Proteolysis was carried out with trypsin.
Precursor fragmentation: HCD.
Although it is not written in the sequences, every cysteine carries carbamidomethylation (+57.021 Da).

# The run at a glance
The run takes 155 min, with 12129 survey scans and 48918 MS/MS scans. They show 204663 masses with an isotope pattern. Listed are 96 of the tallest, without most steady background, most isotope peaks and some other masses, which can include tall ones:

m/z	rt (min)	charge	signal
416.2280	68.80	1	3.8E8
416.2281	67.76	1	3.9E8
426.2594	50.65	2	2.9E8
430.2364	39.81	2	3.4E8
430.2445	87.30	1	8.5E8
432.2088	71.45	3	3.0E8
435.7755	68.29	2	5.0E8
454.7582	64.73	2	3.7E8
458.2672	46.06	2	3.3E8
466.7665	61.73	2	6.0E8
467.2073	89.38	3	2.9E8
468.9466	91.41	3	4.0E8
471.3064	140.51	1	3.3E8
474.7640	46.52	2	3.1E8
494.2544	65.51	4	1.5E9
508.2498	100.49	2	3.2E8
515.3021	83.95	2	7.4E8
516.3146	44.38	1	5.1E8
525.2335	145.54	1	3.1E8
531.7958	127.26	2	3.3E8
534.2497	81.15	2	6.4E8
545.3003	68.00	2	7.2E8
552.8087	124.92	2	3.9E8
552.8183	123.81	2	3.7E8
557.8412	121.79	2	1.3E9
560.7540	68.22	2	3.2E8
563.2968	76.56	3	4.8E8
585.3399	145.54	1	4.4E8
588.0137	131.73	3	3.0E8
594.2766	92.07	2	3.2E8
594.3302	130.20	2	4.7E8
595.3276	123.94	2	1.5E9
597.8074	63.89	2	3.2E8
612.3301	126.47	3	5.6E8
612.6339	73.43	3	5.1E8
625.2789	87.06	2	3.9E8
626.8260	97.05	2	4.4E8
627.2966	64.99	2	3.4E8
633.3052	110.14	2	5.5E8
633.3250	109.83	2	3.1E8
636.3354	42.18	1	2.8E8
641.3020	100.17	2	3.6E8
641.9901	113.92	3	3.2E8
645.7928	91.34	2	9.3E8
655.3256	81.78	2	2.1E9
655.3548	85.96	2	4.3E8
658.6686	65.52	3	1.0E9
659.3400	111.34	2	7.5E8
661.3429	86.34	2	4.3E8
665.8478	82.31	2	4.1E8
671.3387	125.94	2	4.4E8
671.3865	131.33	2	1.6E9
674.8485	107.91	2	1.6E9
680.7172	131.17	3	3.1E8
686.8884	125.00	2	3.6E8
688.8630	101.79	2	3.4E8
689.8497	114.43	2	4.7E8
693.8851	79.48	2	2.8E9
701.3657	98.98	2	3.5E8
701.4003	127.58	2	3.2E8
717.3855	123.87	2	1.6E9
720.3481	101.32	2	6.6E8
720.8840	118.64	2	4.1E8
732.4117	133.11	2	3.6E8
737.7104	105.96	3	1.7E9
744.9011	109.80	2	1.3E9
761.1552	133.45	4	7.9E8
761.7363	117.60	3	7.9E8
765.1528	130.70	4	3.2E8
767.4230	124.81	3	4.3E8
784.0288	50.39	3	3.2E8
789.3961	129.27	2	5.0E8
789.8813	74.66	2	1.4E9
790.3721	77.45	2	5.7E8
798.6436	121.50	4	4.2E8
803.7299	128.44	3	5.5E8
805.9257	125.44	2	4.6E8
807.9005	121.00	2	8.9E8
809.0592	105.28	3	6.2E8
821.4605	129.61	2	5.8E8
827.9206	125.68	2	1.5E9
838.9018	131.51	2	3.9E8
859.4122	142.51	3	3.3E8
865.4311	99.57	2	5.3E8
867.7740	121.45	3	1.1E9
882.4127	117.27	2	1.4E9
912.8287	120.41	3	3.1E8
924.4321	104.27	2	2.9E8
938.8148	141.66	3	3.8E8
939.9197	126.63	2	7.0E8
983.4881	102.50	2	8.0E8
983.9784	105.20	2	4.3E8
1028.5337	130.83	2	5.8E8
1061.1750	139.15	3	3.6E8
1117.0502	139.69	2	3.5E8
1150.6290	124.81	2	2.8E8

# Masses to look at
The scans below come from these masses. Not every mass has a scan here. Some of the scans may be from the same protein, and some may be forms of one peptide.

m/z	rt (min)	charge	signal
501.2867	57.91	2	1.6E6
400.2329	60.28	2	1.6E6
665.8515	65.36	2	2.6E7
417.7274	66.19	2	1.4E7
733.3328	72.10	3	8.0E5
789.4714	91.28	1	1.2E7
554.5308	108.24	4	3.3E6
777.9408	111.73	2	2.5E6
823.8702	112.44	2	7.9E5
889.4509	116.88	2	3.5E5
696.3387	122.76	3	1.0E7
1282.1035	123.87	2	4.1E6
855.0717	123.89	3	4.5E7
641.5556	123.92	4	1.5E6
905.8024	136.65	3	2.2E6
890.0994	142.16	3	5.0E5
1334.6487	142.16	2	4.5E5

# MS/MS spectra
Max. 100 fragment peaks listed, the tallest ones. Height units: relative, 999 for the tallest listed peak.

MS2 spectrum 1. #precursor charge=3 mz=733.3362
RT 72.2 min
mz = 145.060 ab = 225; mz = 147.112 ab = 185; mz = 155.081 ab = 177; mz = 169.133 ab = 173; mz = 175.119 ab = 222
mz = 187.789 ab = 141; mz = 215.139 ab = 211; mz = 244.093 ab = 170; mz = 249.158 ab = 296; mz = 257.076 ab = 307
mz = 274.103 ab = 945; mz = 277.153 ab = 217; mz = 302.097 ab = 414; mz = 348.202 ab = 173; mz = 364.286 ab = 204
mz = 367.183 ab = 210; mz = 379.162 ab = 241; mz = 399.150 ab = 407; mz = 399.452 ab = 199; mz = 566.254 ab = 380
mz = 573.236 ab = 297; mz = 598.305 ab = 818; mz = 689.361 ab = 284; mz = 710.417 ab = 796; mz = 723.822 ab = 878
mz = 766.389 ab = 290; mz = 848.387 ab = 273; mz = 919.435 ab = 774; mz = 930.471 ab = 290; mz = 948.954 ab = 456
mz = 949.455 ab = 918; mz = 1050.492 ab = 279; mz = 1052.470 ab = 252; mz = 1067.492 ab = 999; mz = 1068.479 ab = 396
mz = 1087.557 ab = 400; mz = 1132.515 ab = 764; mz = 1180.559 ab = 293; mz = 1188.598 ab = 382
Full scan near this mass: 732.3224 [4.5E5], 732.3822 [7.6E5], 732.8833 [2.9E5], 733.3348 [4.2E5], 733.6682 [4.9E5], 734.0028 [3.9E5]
Shortlist: unassigned

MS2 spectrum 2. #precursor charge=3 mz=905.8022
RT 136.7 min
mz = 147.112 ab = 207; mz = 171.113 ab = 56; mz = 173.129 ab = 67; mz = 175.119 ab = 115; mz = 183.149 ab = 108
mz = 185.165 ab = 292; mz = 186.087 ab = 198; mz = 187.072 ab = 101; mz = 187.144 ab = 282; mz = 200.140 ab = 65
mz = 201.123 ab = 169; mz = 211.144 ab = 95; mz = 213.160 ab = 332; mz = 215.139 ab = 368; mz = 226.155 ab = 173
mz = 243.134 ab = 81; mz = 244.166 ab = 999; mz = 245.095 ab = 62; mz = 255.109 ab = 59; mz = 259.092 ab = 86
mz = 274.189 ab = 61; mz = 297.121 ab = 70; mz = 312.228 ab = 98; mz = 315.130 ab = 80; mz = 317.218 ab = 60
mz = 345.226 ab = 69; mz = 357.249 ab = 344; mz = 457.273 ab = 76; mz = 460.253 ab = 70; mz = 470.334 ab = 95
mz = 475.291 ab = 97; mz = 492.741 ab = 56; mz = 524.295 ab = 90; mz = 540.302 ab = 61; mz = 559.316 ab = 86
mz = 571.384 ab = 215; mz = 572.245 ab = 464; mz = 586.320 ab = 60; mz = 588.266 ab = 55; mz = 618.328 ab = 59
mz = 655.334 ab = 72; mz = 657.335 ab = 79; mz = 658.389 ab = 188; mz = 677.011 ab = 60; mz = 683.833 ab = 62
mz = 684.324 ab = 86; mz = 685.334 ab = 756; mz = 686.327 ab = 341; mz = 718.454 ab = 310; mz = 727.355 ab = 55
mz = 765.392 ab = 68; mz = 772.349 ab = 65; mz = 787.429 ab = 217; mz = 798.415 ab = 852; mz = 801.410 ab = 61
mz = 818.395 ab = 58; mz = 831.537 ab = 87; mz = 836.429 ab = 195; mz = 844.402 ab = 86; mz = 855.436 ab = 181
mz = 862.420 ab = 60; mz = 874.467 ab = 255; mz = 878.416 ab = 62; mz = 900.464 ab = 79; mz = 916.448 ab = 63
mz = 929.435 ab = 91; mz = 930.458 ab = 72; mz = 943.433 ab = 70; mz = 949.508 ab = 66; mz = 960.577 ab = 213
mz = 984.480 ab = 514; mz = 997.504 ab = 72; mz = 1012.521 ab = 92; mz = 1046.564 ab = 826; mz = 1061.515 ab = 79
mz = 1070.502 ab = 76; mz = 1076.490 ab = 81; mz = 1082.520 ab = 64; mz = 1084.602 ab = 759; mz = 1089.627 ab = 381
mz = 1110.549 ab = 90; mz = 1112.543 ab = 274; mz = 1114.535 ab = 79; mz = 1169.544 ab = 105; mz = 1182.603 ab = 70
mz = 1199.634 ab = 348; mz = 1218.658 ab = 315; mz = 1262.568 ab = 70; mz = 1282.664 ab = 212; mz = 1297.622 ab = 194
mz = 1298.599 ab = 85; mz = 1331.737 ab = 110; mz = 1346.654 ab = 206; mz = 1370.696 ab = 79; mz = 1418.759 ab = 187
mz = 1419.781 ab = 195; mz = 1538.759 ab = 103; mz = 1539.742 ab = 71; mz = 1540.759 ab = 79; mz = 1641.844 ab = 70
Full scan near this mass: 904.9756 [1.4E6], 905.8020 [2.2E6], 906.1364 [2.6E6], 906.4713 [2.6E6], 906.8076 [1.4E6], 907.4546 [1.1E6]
Shortlist:
- SAFHELIGEQGQSLEEELFTILPK: firm
Protein: Uncharacterized protein (Bd1960, Q6MLP7)
Peaks accounted for: 147.112 is y1, 171.113 is internal IG, 173.129 is internal SL-CO, 183.149 is internal LP-CO, 186.087 is internal QG, 187.072 is internal GE, 201.123 is internal SL, 211.144 is internal LP, 226.155 is y2-H2O, 243.134 is internal EL, 244.166 is y2, 259.092 is internal EE, 297.121 is internal GEQ-H2O, 315.130 is internal GEQ, 357.249 is y3, 470.334 is y4, 475.291 is internal LFTI, 492.741 is b9 2+, 571.384 is y5, 572.245 is b5, 657.335 is a6, 683.833 is b13-H2O 2+, 684.324 is b13-NH3 2+, 685.334 is b6, 718.454 is y6, 798.415 is b7, 831.537 is y7, 855.436 is b8, 878.416 is b16 2+, 960.577 is y8, 984.480 is b9, 1089.627 is y9, 1112.543 is b10, 1114.535 is b20-H2O 2+, 1169.544 is b11, 1218.658 is y10, 1297.622 is b12, 1331.737 is y11, 1418.759 is y12
Probably co-isolated: TIEITSSQVNDALM[Oxidation]DPLSEVVDAVR, 3+, precursor 906.79. Ions: 175.119 is y1, 215.139 is b2, 274.189 is y2, 345.226 is y3, 460.253 is y4, 559.316 is y5, 658.389 is y6, 787.429 is y7, 874.467 is y8, 1084.602 is y10, 1199.634 is y11

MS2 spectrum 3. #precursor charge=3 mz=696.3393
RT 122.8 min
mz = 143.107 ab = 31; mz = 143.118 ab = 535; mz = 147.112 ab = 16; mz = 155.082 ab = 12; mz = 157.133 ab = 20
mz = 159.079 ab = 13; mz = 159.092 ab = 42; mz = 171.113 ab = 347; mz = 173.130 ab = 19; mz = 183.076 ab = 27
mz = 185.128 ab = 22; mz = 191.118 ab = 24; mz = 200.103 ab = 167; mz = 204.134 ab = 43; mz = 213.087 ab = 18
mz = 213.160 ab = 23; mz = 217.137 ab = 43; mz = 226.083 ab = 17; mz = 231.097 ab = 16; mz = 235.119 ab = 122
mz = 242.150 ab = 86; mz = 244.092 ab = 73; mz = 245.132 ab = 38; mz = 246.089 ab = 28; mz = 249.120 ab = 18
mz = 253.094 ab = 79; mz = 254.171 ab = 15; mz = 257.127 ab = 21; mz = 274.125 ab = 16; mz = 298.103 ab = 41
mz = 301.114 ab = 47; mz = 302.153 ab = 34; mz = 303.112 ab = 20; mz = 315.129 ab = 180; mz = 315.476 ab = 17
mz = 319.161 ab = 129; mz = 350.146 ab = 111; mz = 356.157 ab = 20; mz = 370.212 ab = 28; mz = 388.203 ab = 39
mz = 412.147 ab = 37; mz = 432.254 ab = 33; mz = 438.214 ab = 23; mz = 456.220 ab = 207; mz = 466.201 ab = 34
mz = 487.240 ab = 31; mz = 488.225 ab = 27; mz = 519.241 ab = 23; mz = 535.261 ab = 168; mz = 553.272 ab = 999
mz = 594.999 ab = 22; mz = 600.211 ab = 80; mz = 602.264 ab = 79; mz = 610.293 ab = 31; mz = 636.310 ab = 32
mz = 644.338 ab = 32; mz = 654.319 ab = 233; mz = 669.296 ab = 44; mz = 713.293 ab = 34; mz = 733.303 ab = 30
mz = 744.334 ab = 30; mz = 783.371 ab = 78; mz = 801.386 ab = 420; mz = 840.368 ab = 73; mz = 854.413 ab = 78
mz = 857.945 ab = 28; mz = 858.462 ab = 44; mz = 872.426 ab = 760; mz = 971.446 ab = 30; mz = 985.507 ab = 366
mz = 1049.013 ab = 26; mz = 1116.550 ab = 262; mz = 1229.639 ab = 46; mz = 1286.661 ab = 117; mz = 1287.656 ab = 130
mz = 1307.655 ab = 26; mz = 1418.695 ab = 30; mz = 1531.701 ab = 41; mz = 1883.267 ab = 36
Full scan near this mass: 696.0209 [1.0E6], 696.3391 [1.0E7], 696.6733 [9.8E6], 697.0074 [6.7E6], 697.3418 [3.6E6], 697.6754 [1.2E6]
Shortlist:
- GIAQDAGGMGLMIAFTPHDGK: firm
Protein: Acetylornithine/succinyldiaminopimelate aminotransferase (argD, Q6MRF9)
Peaks accounted for: 143.118 is a2, 147.112 is y1, 157.133 is internal IA-CO, 171.113 is b2, 185.128 is internal IA, 200.103 is internal AQ, 204.134 is y2, 217.137 is internal LM-CO, 235.119 is internal PH, 242.150 is b3, 244.092 is internal QD, 245.132 is internal LM, 246.089 is internal GGM, 253.094 is internal HD, 301.114 is internal DAGG, 302.153 is internal MGL, 303.112 is internal GGMG, 315.129 is internal AQD, 319.161 is y3, 350.146 is internal PHD, 370.212 is b4, 438.214 is y4-H2O, 456.220 is y4, 535.261 is y5-H2O, 553.272 is y5, 636.310 is y6-H2O, 654.319 is y6, 783.371 is y7-H2O, 801.386 is y7, 840.368 is b10-H2O, 854.413 is y8-H2O, 872.426 is y8, 985.507 is y9, 1116.550 is y10, 1229.639 is y11, 1286.661 is y12, 1287.656 is y12 isotope

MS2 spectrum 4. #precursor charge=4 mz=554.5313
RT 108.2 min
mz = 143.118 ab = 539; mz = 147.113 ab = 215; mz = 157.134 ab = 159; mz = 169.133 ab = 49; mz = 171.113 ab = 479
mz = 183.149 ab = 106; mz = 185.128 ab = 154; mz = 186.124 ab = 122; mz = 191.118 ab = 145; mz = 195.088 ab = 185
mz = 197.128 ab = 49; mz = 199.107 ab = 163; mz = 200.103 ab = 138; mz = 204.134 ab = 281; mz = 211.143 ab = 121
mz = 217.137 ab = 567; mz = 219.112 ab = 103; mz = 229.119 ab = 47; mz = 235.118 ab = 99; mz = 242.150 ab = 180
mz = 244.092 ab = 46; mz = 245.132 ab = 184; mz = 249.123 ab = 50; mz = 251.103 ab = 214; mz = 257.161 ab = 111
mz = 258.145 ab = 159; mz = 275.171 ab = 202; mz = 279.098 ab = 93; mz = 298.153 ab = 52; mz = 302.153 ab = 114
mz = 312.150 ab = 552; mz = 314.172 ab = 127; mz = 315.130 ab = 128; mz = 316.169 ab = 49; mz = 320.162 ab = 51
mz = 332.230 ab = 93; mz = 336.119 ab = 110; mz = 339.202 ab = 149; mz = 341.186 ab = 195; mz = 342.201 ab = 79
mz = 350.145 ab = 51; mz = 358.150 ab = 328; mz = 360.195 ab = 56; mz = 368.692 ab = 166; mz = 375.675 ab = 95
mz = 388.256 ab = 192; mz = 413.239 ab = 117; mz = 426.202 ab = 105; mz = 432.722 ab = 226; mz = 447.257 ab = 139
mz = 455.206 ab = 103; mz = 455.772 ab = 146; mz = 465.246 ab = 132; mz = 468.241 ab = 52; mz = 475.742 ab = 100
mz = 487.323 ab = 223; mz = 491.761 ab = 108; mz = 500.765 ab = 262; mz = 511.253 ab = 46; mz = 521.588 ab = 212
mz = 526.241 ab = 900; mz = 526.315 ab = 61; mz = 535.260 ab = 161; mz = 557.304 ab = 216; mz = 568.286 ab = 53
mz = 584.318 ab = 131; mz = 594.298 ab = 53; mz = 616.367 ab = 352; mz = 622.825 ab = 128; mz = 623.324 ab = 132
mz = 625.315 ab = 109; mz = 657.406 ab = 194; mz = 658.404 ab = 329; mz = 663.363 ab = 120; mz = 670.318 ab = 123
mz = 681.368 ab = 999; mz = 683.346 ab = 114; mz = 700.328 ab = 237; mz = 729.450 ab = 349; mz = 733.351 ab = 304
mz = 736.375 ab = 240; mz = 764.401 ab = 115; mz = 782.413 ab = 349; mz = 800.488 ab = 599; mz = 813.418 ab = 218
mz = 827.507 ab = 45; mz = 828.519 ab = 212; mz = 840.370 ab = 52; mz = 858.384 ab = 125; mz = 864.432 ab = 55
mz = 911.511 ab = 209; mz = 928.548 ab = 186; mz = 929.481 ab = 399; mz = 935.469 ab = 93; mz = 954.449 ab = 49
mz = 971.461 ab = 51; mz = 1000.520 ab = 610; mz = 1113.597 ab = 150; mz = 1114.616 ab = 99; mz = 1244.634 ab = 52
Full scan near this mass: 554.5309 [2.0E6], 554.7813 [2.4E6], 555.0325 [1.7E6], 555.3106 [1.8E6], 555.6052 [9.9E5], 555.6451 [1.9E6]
Relative to scan 3, the neutral mass is about 128.10 Da heavier. Shared peaks include scan 3's b2, b3 and y1. Moved by the same mass: scan 3's y2 to 332.230 (y3 here), y3 to 447.257 (y4 here), y4 to 584.318 (y5 here), y5 to 681.368 (y6 here), y6 to 782.413 (y7 here).
Shortlist:
- GIAQDAGGMGLMIAFTPHDGKK: firm
Protein: Acetylornithine/succinyldiaminopimelate aminotransferase (argD, Q6MRF9)
Peaks accounted for: 143.118 is a2, 147.113 is y1, 171.113 is b2, 242.150 is b3, 244.092 is internal DAG, 302.153 is internal MGL, 315.130 is internal AQD, 316.169 is internal MIA, 320.162 is internal AFT, 332.230 is y3, 341.186 is y6 2+, 350.145 is internal PHD, 447.257 is y4, 465.246 is y8 2+, 491.761 is y9-H2O 2+, 500.765 is y9 2+, 535.260 is internal PHDGK, 557.304 is y10 2+, 584.318 is y5, 622.825 is y11 2+, 623.324 is y11 2+ isotope, 663.363 is y6-H2O, 670.318 is b8, 681.368 is y6, 764.401 is y7-H2O, 782.413 is y7, 840.370 is b10-H2O, 858.384 is b10, 929.481 is y8, 971.461 is b11, 1000.520 is y9, 1113.597 is y10, 1244.634 is y11
Probably co-isolated: GHYPAPLQALEVIQK, 3+, precursor 555.31. Ions: 195.088 is b2, 275.171 is y2, 358.150 is b3, 388.256 is y3, 455.206 is b4, 487.323 is y4, 526.241 is b5, 616.367 is y5, 729.450 is y6, 736.375 is b7, 800.488 is y7, 864.432 is b8, 928.548 is y8, 935.469 is b9

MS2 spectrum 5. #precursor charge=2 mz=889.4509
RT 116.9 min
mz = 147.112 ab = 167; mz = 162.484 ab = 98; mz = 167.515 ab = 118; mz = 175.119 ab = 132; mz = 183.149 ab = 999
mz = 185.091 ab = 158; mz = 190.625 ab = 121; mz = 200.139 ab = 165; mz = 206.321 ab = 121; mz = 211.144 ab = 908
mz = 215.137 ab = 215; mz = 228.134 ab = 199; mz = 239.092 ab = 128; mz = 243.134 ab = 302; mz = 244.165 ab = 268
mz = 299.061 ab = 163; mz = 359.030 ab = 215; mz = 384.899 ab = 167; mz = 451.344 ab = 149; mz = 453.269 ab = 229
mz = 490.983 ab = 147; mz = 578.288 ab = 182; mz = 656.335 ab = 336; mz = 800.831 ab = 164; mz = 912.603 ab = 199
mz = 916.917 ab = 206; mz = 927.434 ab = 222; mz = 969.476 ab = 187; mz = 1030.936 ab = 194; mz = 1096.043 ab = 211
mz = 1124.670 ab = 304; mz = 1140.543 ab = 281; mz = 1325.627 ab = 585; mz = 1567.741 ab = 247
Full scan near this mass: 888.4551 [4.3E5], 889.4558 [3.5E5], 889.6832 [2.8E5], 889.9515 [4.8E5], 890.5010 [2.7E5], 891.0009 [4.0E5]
Shortlist:
- PLLEGQVNYWGNYPK: firm
Protein: Formate dehydrogenase-O major subunit (fdoG, P32176, Escherichia coli)
Peaks accounted for: 147.112 is y1, 183.149 is a2, 200.139 is internal QV-CO, 211.144 is b2, 215.137 is internal LE-CO, 228.134 is internal QV, 243.134 is internal LE, 244.165 is y2, 453.269 is b4, 578.288 is y5, 927.434 is y7, 1140.543 is y9, 1325.627 is y11, 1567.741 is y13

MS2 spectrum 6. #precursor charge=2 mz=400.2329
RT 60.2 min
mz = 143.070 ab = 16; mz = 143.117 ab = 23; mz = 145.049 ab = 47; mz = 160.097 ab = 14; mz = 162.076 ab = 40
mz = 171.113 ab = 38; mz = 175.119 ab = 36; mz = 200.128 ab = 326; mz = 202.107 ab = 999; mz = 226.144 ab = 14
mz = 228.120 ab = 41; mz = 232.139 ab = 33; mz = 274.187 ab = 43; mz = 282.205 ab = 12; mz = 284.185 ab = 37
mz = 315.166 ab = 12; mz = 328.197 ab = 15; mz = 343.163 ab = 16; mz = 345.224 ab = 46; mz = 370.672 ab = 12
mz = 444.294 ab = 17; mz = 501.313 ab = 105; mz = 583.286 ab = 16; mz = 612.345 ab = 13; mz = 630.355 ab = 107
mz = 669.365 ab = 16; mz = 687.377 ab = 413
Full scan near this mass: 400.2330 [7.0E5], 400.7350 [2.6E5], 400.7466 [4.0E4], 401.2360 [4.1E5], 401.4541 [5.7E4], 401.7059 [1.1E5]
Shortlist: unassigned

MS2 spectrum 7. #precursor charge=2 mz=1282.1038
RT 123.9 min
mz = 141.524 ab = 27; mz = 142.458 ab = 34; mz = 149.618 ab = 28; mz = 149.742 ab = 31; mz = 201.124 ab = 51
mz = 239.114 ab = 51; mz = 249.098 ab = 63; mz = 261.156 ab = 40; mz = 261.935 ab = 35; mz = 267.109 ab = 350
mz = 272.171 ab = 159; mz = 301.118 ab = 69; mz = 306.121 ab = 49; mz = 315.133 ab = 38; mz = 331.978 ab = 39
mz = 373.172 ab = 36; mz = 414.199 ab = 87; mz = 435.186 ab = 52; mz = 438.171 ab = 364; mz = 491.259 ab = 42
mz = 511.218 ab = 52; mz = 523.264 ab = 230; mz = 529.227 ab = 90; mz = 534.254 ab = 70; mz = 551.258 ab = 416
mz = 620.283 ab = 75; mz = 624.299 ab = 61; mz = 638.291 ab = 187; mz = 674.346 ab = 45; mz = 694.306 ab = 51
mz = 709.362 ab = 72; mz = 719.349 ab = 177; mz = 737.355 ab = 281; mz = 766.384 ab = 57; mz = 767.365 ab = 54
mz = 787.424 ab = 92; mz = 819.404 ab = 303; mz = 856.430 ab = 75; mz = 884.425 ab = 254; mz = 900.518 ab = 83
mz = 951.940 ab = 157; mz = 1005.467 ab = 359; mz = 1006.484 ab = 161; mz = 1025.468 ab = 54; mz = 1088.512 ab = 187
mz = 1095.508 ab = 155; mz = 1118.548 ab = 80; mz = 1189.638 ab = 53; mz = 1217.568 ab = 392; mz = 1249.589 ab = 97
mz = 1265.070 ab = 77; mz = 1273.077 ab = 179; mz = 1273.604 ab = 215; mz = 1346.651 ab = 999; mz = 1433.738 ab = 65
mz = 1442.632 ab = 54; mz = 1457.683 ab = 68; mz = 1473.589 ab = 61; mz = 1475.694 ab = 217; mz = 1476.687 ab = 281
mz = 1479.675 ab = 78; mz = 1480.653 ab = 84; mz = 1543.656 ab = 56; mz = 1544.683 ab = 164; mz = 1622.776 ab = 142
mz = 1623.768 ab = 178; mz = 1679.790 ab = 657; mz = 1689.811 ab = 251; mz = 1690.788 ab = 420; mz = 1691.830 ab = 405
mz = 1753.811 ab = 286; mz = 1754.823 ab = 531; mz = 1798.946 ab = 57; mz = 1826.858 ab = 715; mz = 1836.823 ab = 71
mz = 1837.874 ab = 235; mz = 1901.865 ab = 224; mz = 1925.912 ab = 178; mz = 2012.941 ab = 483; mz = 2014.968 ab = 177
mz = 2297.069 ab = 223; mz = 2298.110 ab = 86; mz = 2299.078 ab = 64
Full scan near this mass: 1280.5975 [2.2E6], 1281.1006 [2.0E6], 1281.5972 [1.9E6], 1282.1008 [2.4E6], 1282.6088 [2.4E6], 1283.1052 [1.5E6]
Shortlist:
- HEGNISVFGFEPMLGEGGYQAAPR: firm
Protein: Acetylornithine/succinyldiaminopimelate aminotransferase (argD, Q6MRF9)
Peaks accounted for: 201.124 is internal IS, 239.114 is a2, 249.098 is b2-H2O, 267.109 is b2, 272.171 is y2, 306.121 is b3-H2O, 414.199 is internal EGNI, 438.171 is b4, 523.264 is a5, 551.258 is b5, 620.283 is b6-H2O, 638.291 is b6, 709.362 is a7, 719.349 is b7-H2O, 737.355 is b7, 819.404 is y8, 856.430 is a8, 884.425 is b8, 1005.467 is y10, 1088.512 is b10, 1118.548 is y11, 1217.568 is b11, 1249.589 is y12, 1273.077 is precursor-H2O 2+, 1273.604 is precursor-NH3 2+, 1346.651 is y13, 1457.683 is y14-H2O, 1475.694 is y14, 1476.687 is y14 isotope, 1622.776 is y15, 1623.768 is y15 isotope, 1679.790 is y16, 1826.858 is y17, 1925.912 is y18, 2012.941 is y19, 2297.069 is y22

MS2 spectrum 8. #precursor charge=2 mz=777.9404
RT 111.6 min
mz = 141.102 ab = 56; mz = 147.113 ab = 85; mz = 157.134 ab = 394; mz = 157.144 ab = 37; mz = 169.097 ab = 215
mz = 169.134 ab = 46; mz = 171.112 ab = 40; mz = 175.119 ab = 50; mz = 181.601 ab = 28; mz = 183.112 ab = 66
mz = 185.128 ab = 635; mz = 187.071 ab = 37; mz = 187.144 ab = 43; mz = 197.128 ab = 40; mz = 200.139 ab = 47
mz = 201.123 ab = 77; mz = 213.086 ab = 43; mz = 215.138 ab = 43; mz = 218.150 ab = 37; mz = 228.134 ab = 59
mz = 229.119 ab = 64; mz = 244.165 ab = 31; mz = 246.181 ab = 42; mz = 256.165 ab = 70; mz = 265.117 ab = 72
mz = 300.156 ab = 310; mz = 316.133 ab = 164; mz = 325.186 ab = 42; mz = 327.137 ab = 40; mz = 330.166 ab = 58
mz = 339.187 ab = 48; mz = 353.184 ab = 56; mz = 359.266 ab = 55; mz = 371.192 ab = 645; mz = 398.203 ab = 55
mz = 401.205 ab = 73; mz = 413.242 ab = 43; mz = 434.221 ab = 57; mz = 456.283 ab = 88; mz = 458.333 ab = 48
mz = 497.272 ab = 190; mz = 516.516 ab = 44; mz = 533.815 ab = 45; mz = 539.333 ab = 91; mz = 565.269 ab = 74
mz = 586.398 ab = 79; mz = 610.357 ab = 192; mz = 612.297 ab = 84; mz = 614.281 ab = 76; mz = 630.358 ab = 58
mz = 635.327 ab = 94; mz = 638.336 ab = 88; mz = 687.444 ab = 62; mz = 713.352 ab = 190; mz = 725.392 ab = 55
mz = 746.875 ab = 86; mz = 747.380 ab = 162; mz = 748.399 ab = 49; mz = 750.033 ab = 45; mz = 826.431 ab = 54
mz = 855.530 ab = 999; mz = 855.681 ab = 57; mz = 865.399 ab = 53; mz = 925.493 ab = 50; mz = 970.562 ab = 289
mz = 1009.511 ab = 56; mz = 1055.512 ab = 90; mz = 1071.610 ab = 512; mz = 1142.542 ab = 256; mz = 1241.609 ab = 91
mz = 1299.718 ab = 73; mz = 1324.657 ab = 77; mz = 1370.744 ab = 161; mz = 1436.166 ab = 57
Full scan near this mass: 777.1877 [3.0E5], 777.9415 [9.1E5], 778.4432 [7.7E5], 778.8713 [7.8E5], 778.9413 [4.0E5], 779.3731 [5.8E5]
Shortlist:
- ALADITDPATGAVIVK: firm
Protein: Formate dehydrogenase-O major subunit (fdoG, P32176, Escherichia coli)
Peaks accounted for: 141.102 is internal PA-CO, 147.113 is y1, 157.134 is a2, 169.097 is internal PA, 171.112 is internal AV, 185.128 is b2, 187.071 is internal AD, 187.144 is internal IT-CO, 197.128 is internal IT-H2O, 201.123 is internal DI-CO, 213.086 is internal DP, 215.138 is internal IT, 228.134 is internal GAV, 229.119 is internal DI, 246.181 is y2, 256.165 is b3, 300.156 is internal LAD, 330.166 is internal DIT, 353.184 is b4-H2O, 359.266 is y3, 371.192 is b4, 398.203 is internal PATGA, 401.205 is internal ADIT, 413.242 is internal LADI, 458.333 is y4, 497.272 is internal PATGAV, 586.398 is y6, 687.444 is y7, 855.530 is y9, 970.562 is y10, 1071.610 is y11, 1299.718 is y13, 1370.744 is y14

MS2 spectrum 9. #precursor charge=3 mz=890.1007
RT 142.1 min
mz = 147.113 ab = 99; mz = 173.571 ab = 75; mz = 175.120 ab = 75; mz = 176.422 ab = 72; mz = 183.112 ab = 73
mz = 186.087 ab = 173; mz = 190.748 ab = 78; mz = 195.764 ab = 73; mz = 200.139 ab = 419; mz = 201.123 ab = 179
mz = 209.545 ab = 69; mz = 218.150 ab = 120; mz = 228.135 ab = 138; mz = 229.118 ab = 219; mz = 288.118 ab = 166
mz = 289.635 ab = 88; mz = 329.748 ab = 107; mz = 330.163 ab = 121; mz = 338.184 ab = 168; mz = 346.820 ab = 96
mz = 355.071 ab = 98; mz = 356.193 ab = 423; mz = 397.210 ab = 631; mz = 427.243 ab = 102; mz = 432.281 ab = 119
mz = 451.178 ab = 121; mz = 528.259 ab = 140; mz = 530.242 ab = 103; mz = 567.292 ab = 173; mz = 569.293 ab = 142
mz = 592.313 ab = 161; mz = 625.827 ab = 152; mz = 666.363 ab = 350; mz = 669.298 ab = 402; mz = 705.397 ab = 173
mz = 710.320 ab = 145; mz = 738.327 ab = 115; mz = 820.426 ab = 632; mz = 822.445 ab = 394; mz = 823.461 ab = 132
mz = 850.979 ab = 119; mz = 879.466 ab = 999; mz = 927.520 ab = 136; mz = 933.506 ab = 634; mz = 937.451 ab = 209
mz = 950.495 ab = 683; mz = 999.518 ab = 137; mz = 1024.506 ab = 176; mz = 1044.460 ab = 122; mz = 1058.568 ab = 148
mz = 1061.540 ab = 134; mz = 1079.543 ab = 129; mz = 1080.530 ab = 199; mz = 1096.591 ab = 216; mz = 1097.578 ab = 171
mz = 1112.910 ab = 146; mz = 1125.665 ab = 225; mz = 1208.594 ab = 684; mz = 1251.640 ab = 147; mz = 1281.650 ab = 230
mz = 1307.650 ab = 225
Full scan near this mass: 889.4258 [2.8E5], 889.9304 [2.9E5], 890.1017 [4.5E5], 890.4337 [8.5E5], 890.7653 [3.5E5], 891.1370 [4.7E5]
Shortlist:
- TGEYFAFETLDIGQYIDICTIAK: firm
Protein: Acetylornithine/succinyldiaminopimelate aminotransferase (argD, Q6MRF9)
Peaks accounted for: 147.113 is y1, 200.139 is y2-H2O, 201.123 is y2-NH3, 218.150 is y2, 288.118 is b3, 330.163 is internal TLD, 432.281 is y4, 451.178 is b4, 592.313 is y5, 705.397 is y6, 820.426 is y7, 933.506 is y8, 1079.543 is y9-NH3, 1281.650 is y11
Probably co-isolated: NIQPWDAAAGILLVEEAGGVVQTYR, 3+, precursor 890.80. Ions: 175.120 is y1, 228.135 is b2, 338.184 is y2, 356.193 is b3, 567.292 is y4, 822.445 is y7, 879.466 is y8, 1208.594 is y11, 1307.650 is y12

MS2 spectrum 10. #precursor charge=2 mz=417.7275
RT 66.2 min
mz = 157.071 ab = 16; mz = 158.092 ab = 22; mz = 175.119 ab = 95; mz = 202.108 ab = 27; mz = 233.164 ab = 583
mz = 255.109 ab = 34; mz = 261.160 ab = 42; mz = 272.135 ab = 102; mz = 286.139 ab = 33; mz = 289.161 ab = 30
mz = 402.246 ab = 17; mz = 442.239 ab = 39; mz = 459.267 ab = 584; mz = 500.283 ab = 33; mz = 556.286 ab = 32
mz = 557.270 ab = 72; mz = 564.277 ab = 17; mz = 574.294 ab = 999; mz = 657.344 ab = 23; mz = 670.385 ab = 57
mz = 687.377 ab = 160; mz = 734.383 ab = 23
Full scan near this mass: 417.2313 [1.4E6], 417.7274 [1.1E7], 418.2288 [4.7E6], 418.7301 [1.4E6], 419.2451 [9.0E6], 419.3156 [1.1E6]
Shortlist:
- FIDGLNR: tentative
- FIDGINR: tentative
Protein: Acetylornithine/succinyldiaminopimelate aminotransferase (argD, Q6MRF9)
Peaks accounted for (best match): 158.092 is y1-NH3, 175.119 is y1, 233.164 is a2, 261.160 is b2, 272.135 is y2-NH3, 286.139 is internal IDG, 289.161 is y2, 402.246 is y3, 442.239 is y4-NH3, 459.267 is y4, 556.286 is y5-H2O, 557.270 is y5-NH3, 574.294 is y5, 687.377 is y6

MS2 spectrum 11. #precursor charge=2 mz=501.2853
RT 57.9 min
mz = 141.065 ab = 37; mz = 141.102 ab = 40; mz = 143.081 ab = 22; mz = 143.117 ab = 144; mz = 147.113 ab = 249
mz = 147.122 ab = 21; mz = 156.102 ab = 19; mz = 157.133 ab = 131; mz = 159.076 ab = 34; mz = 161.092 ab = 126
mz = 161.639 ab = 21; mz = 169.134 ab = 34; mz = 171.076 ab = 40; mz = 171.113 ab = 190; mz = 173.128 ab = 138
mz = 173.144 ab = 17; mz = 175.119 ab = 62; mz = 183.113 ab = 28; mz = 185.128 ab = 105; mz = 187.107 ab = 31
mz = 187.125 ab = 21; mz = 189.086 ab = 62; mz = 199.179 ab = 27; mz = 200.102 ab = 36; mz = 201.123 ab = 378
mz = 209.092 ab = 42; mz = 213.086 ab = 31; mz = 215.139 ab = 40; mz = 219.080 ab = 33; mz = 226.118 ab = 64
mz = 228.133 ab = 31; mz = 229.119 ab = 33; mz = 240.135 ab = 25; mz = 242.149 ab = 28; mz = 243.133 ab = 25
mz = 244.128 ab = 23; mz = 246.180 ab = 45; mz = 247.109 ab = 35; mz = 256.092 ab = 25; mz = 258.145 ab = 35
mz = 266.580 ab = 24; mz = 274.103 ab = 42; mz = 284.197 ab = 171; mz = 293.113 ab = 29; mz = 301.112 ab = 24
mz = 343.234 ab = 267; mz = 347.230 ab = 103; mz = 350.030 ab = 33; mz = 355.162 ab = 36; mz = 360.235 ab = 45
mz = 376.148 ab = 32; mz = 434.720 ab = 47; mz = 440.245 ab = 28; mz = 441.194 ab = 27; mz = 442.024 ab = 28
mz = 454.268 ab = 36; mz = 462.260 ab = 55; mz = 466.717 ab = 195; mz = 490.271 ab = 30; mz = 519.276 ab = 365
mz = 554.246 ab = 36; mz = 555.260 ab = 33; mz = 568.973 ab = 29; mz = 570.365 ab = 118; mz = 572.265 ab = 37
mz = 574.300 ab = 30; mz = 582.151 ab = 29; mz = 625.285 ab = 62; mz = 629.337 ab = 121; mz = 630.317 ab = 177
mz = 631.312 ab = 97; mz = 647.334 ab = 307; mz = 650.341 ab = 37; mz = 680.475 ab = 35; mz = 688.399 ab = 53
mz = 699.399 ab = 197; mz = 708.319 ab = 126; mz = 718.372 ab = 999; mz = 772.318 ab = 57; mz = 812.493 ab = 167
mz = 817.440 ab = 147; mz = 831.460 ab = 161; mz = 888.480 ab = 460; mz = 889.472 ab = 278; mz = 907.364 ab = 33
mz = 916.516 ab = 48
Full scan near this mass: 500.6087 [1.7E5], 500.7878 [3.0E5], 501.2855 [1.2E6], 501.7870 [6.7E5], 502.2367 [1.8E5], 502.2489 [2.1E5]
Shortlist:
- LGIAQGDTVK: firm
Protein: Formate dehydrogenase-O major subunit (fdoG, P32176, Escherichia coli)
Peaks accounted for: 143.117 is a2, 147.113 is y1, 157.133 is internal IA-CO, 171.113 is b2, 173.128 is internal TV-CO, 183.113 is internal TV-H2O, 185.128 is internal IA, 200.102 is internal AQ, 201.123 is internal TV, 242.149 is internal GIA, 246.180 is y2, 256.092 is internal GDT-H2O, 274.103 is internal GDT, 284.197 is b3, 301.112 is internal QGD, 347.230 is y3, 462.260 is y4, 519.276 is y5, 630.317 is y6-NH3, 647.334 is y6, 718.372 is y7, 831.460 is y8, 888.480 is y9

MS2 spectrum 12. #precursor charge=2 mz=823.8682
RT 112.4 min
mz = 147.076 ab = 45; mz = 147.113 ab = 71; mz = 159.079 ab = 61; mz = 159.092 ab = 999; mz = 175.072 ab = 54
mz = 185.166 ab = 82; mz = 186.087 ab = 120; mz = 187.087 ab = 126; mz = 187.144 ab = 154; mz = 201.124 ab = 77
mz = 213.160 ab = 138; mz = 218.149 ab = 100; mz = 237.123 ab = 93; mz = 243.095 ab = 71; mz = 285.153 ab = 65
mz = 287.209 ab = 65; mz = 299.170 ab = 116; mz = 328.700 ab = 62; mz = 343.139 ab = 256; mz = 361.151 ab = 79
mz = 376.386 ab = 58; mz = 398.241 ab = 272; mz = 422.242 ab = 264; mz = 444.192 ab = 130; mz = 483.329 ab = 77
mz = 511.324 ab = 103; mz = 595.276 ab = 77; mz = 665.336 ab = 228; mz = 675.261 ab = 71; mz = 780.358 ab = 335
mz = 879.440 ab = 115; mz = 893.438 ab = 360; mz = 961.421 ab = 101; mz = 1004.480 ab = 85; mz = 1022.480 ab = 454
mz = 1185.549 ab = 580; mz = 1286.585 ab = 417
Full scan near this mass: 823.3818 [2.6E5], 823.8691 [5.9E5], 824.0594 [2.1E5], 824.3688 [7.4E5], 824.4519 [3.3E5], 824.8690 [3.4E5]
Shortlist:
- SSWTYELDENGFAK: firm
Protein: Formate dehydrogenase-O major subunit (fdoG, P32176, Escherichia coli)
Peaks accounted for: 147.076 is a2, 147.113 is y1, 159.092 is imm. W, 175.072 is b2, 201.124 is y2-NH3, 218.149 is y2, 343.139 is b3-H2O, 361.151 is b3, 422.242 is y4, 444.192 is b4-H2O, 665.336 is y6, 780.358 is y7, 893.438 is y8, 1004.480 is y9-H2O, 1022.480 is y9, 1185.549 is y10, 1286.585 is y11

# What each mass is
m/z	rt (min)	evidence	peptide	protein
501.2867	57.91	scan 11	LGIAQGDTVK	fdoG
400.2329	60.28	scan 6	unknown	-
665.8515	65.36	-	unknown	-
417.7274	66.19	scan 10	FIDGLNR (I or L uncertain)	argD
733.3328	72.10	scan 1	unknown	-
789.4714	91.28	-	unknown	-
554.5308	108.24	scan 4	GIAQDAGGMGLMIAFTPHDGKK	argD
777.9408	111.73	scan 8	ALADITDPATGAVIVK	fdoG
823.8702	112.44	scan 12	SSWTYELDENGFAK	fdoG
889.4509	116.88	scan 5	PLLEGQVNYWGNYPK	fdoG
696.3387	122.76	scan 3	GIAQDAGGMGLMIAFTPHDGK	argD
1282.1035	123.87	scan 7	HEGNISVFGFEPMLGEGGYQAAPR	argD
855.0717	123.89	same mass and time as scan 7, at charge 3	HEGNISVFGFEPMLGEGGYQAAPR	argD
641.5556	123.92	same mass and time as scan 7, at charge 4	HEGNISVFGFEPMLGEGGYQAAPR	argD
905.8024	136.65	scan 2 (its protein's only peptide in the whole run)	SAFHELIGEQGQSLEEELFTILPK	Uncharacterized protein (Q6MLP7) (rests on one peptide)
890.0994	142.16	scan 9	TGEYFAFETLDIGQYIDICTIAK	argD
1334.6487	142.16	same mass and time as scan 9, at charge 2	TGEYFAFETLDIGQYIDICTIAK	argD

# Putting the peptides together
- Scans 3, 4, 7, 9 and 10: 5 peptides of Acetylornithine/succinyldiaminopimelate aminotransferase (argD, Q6MRF9). These scans cover residues 236-259, 287-309, 368-374 and 382-403 of its 458 residues.
- Scans 5, 8, 11 and 12: 4 peptides of Formate dehydrogenase-O major subunit (fdoG, P32176, Escherichia coli). These scans cover residues 336-349, 489-503, 701-716 and 931-940 of its 1016 residues.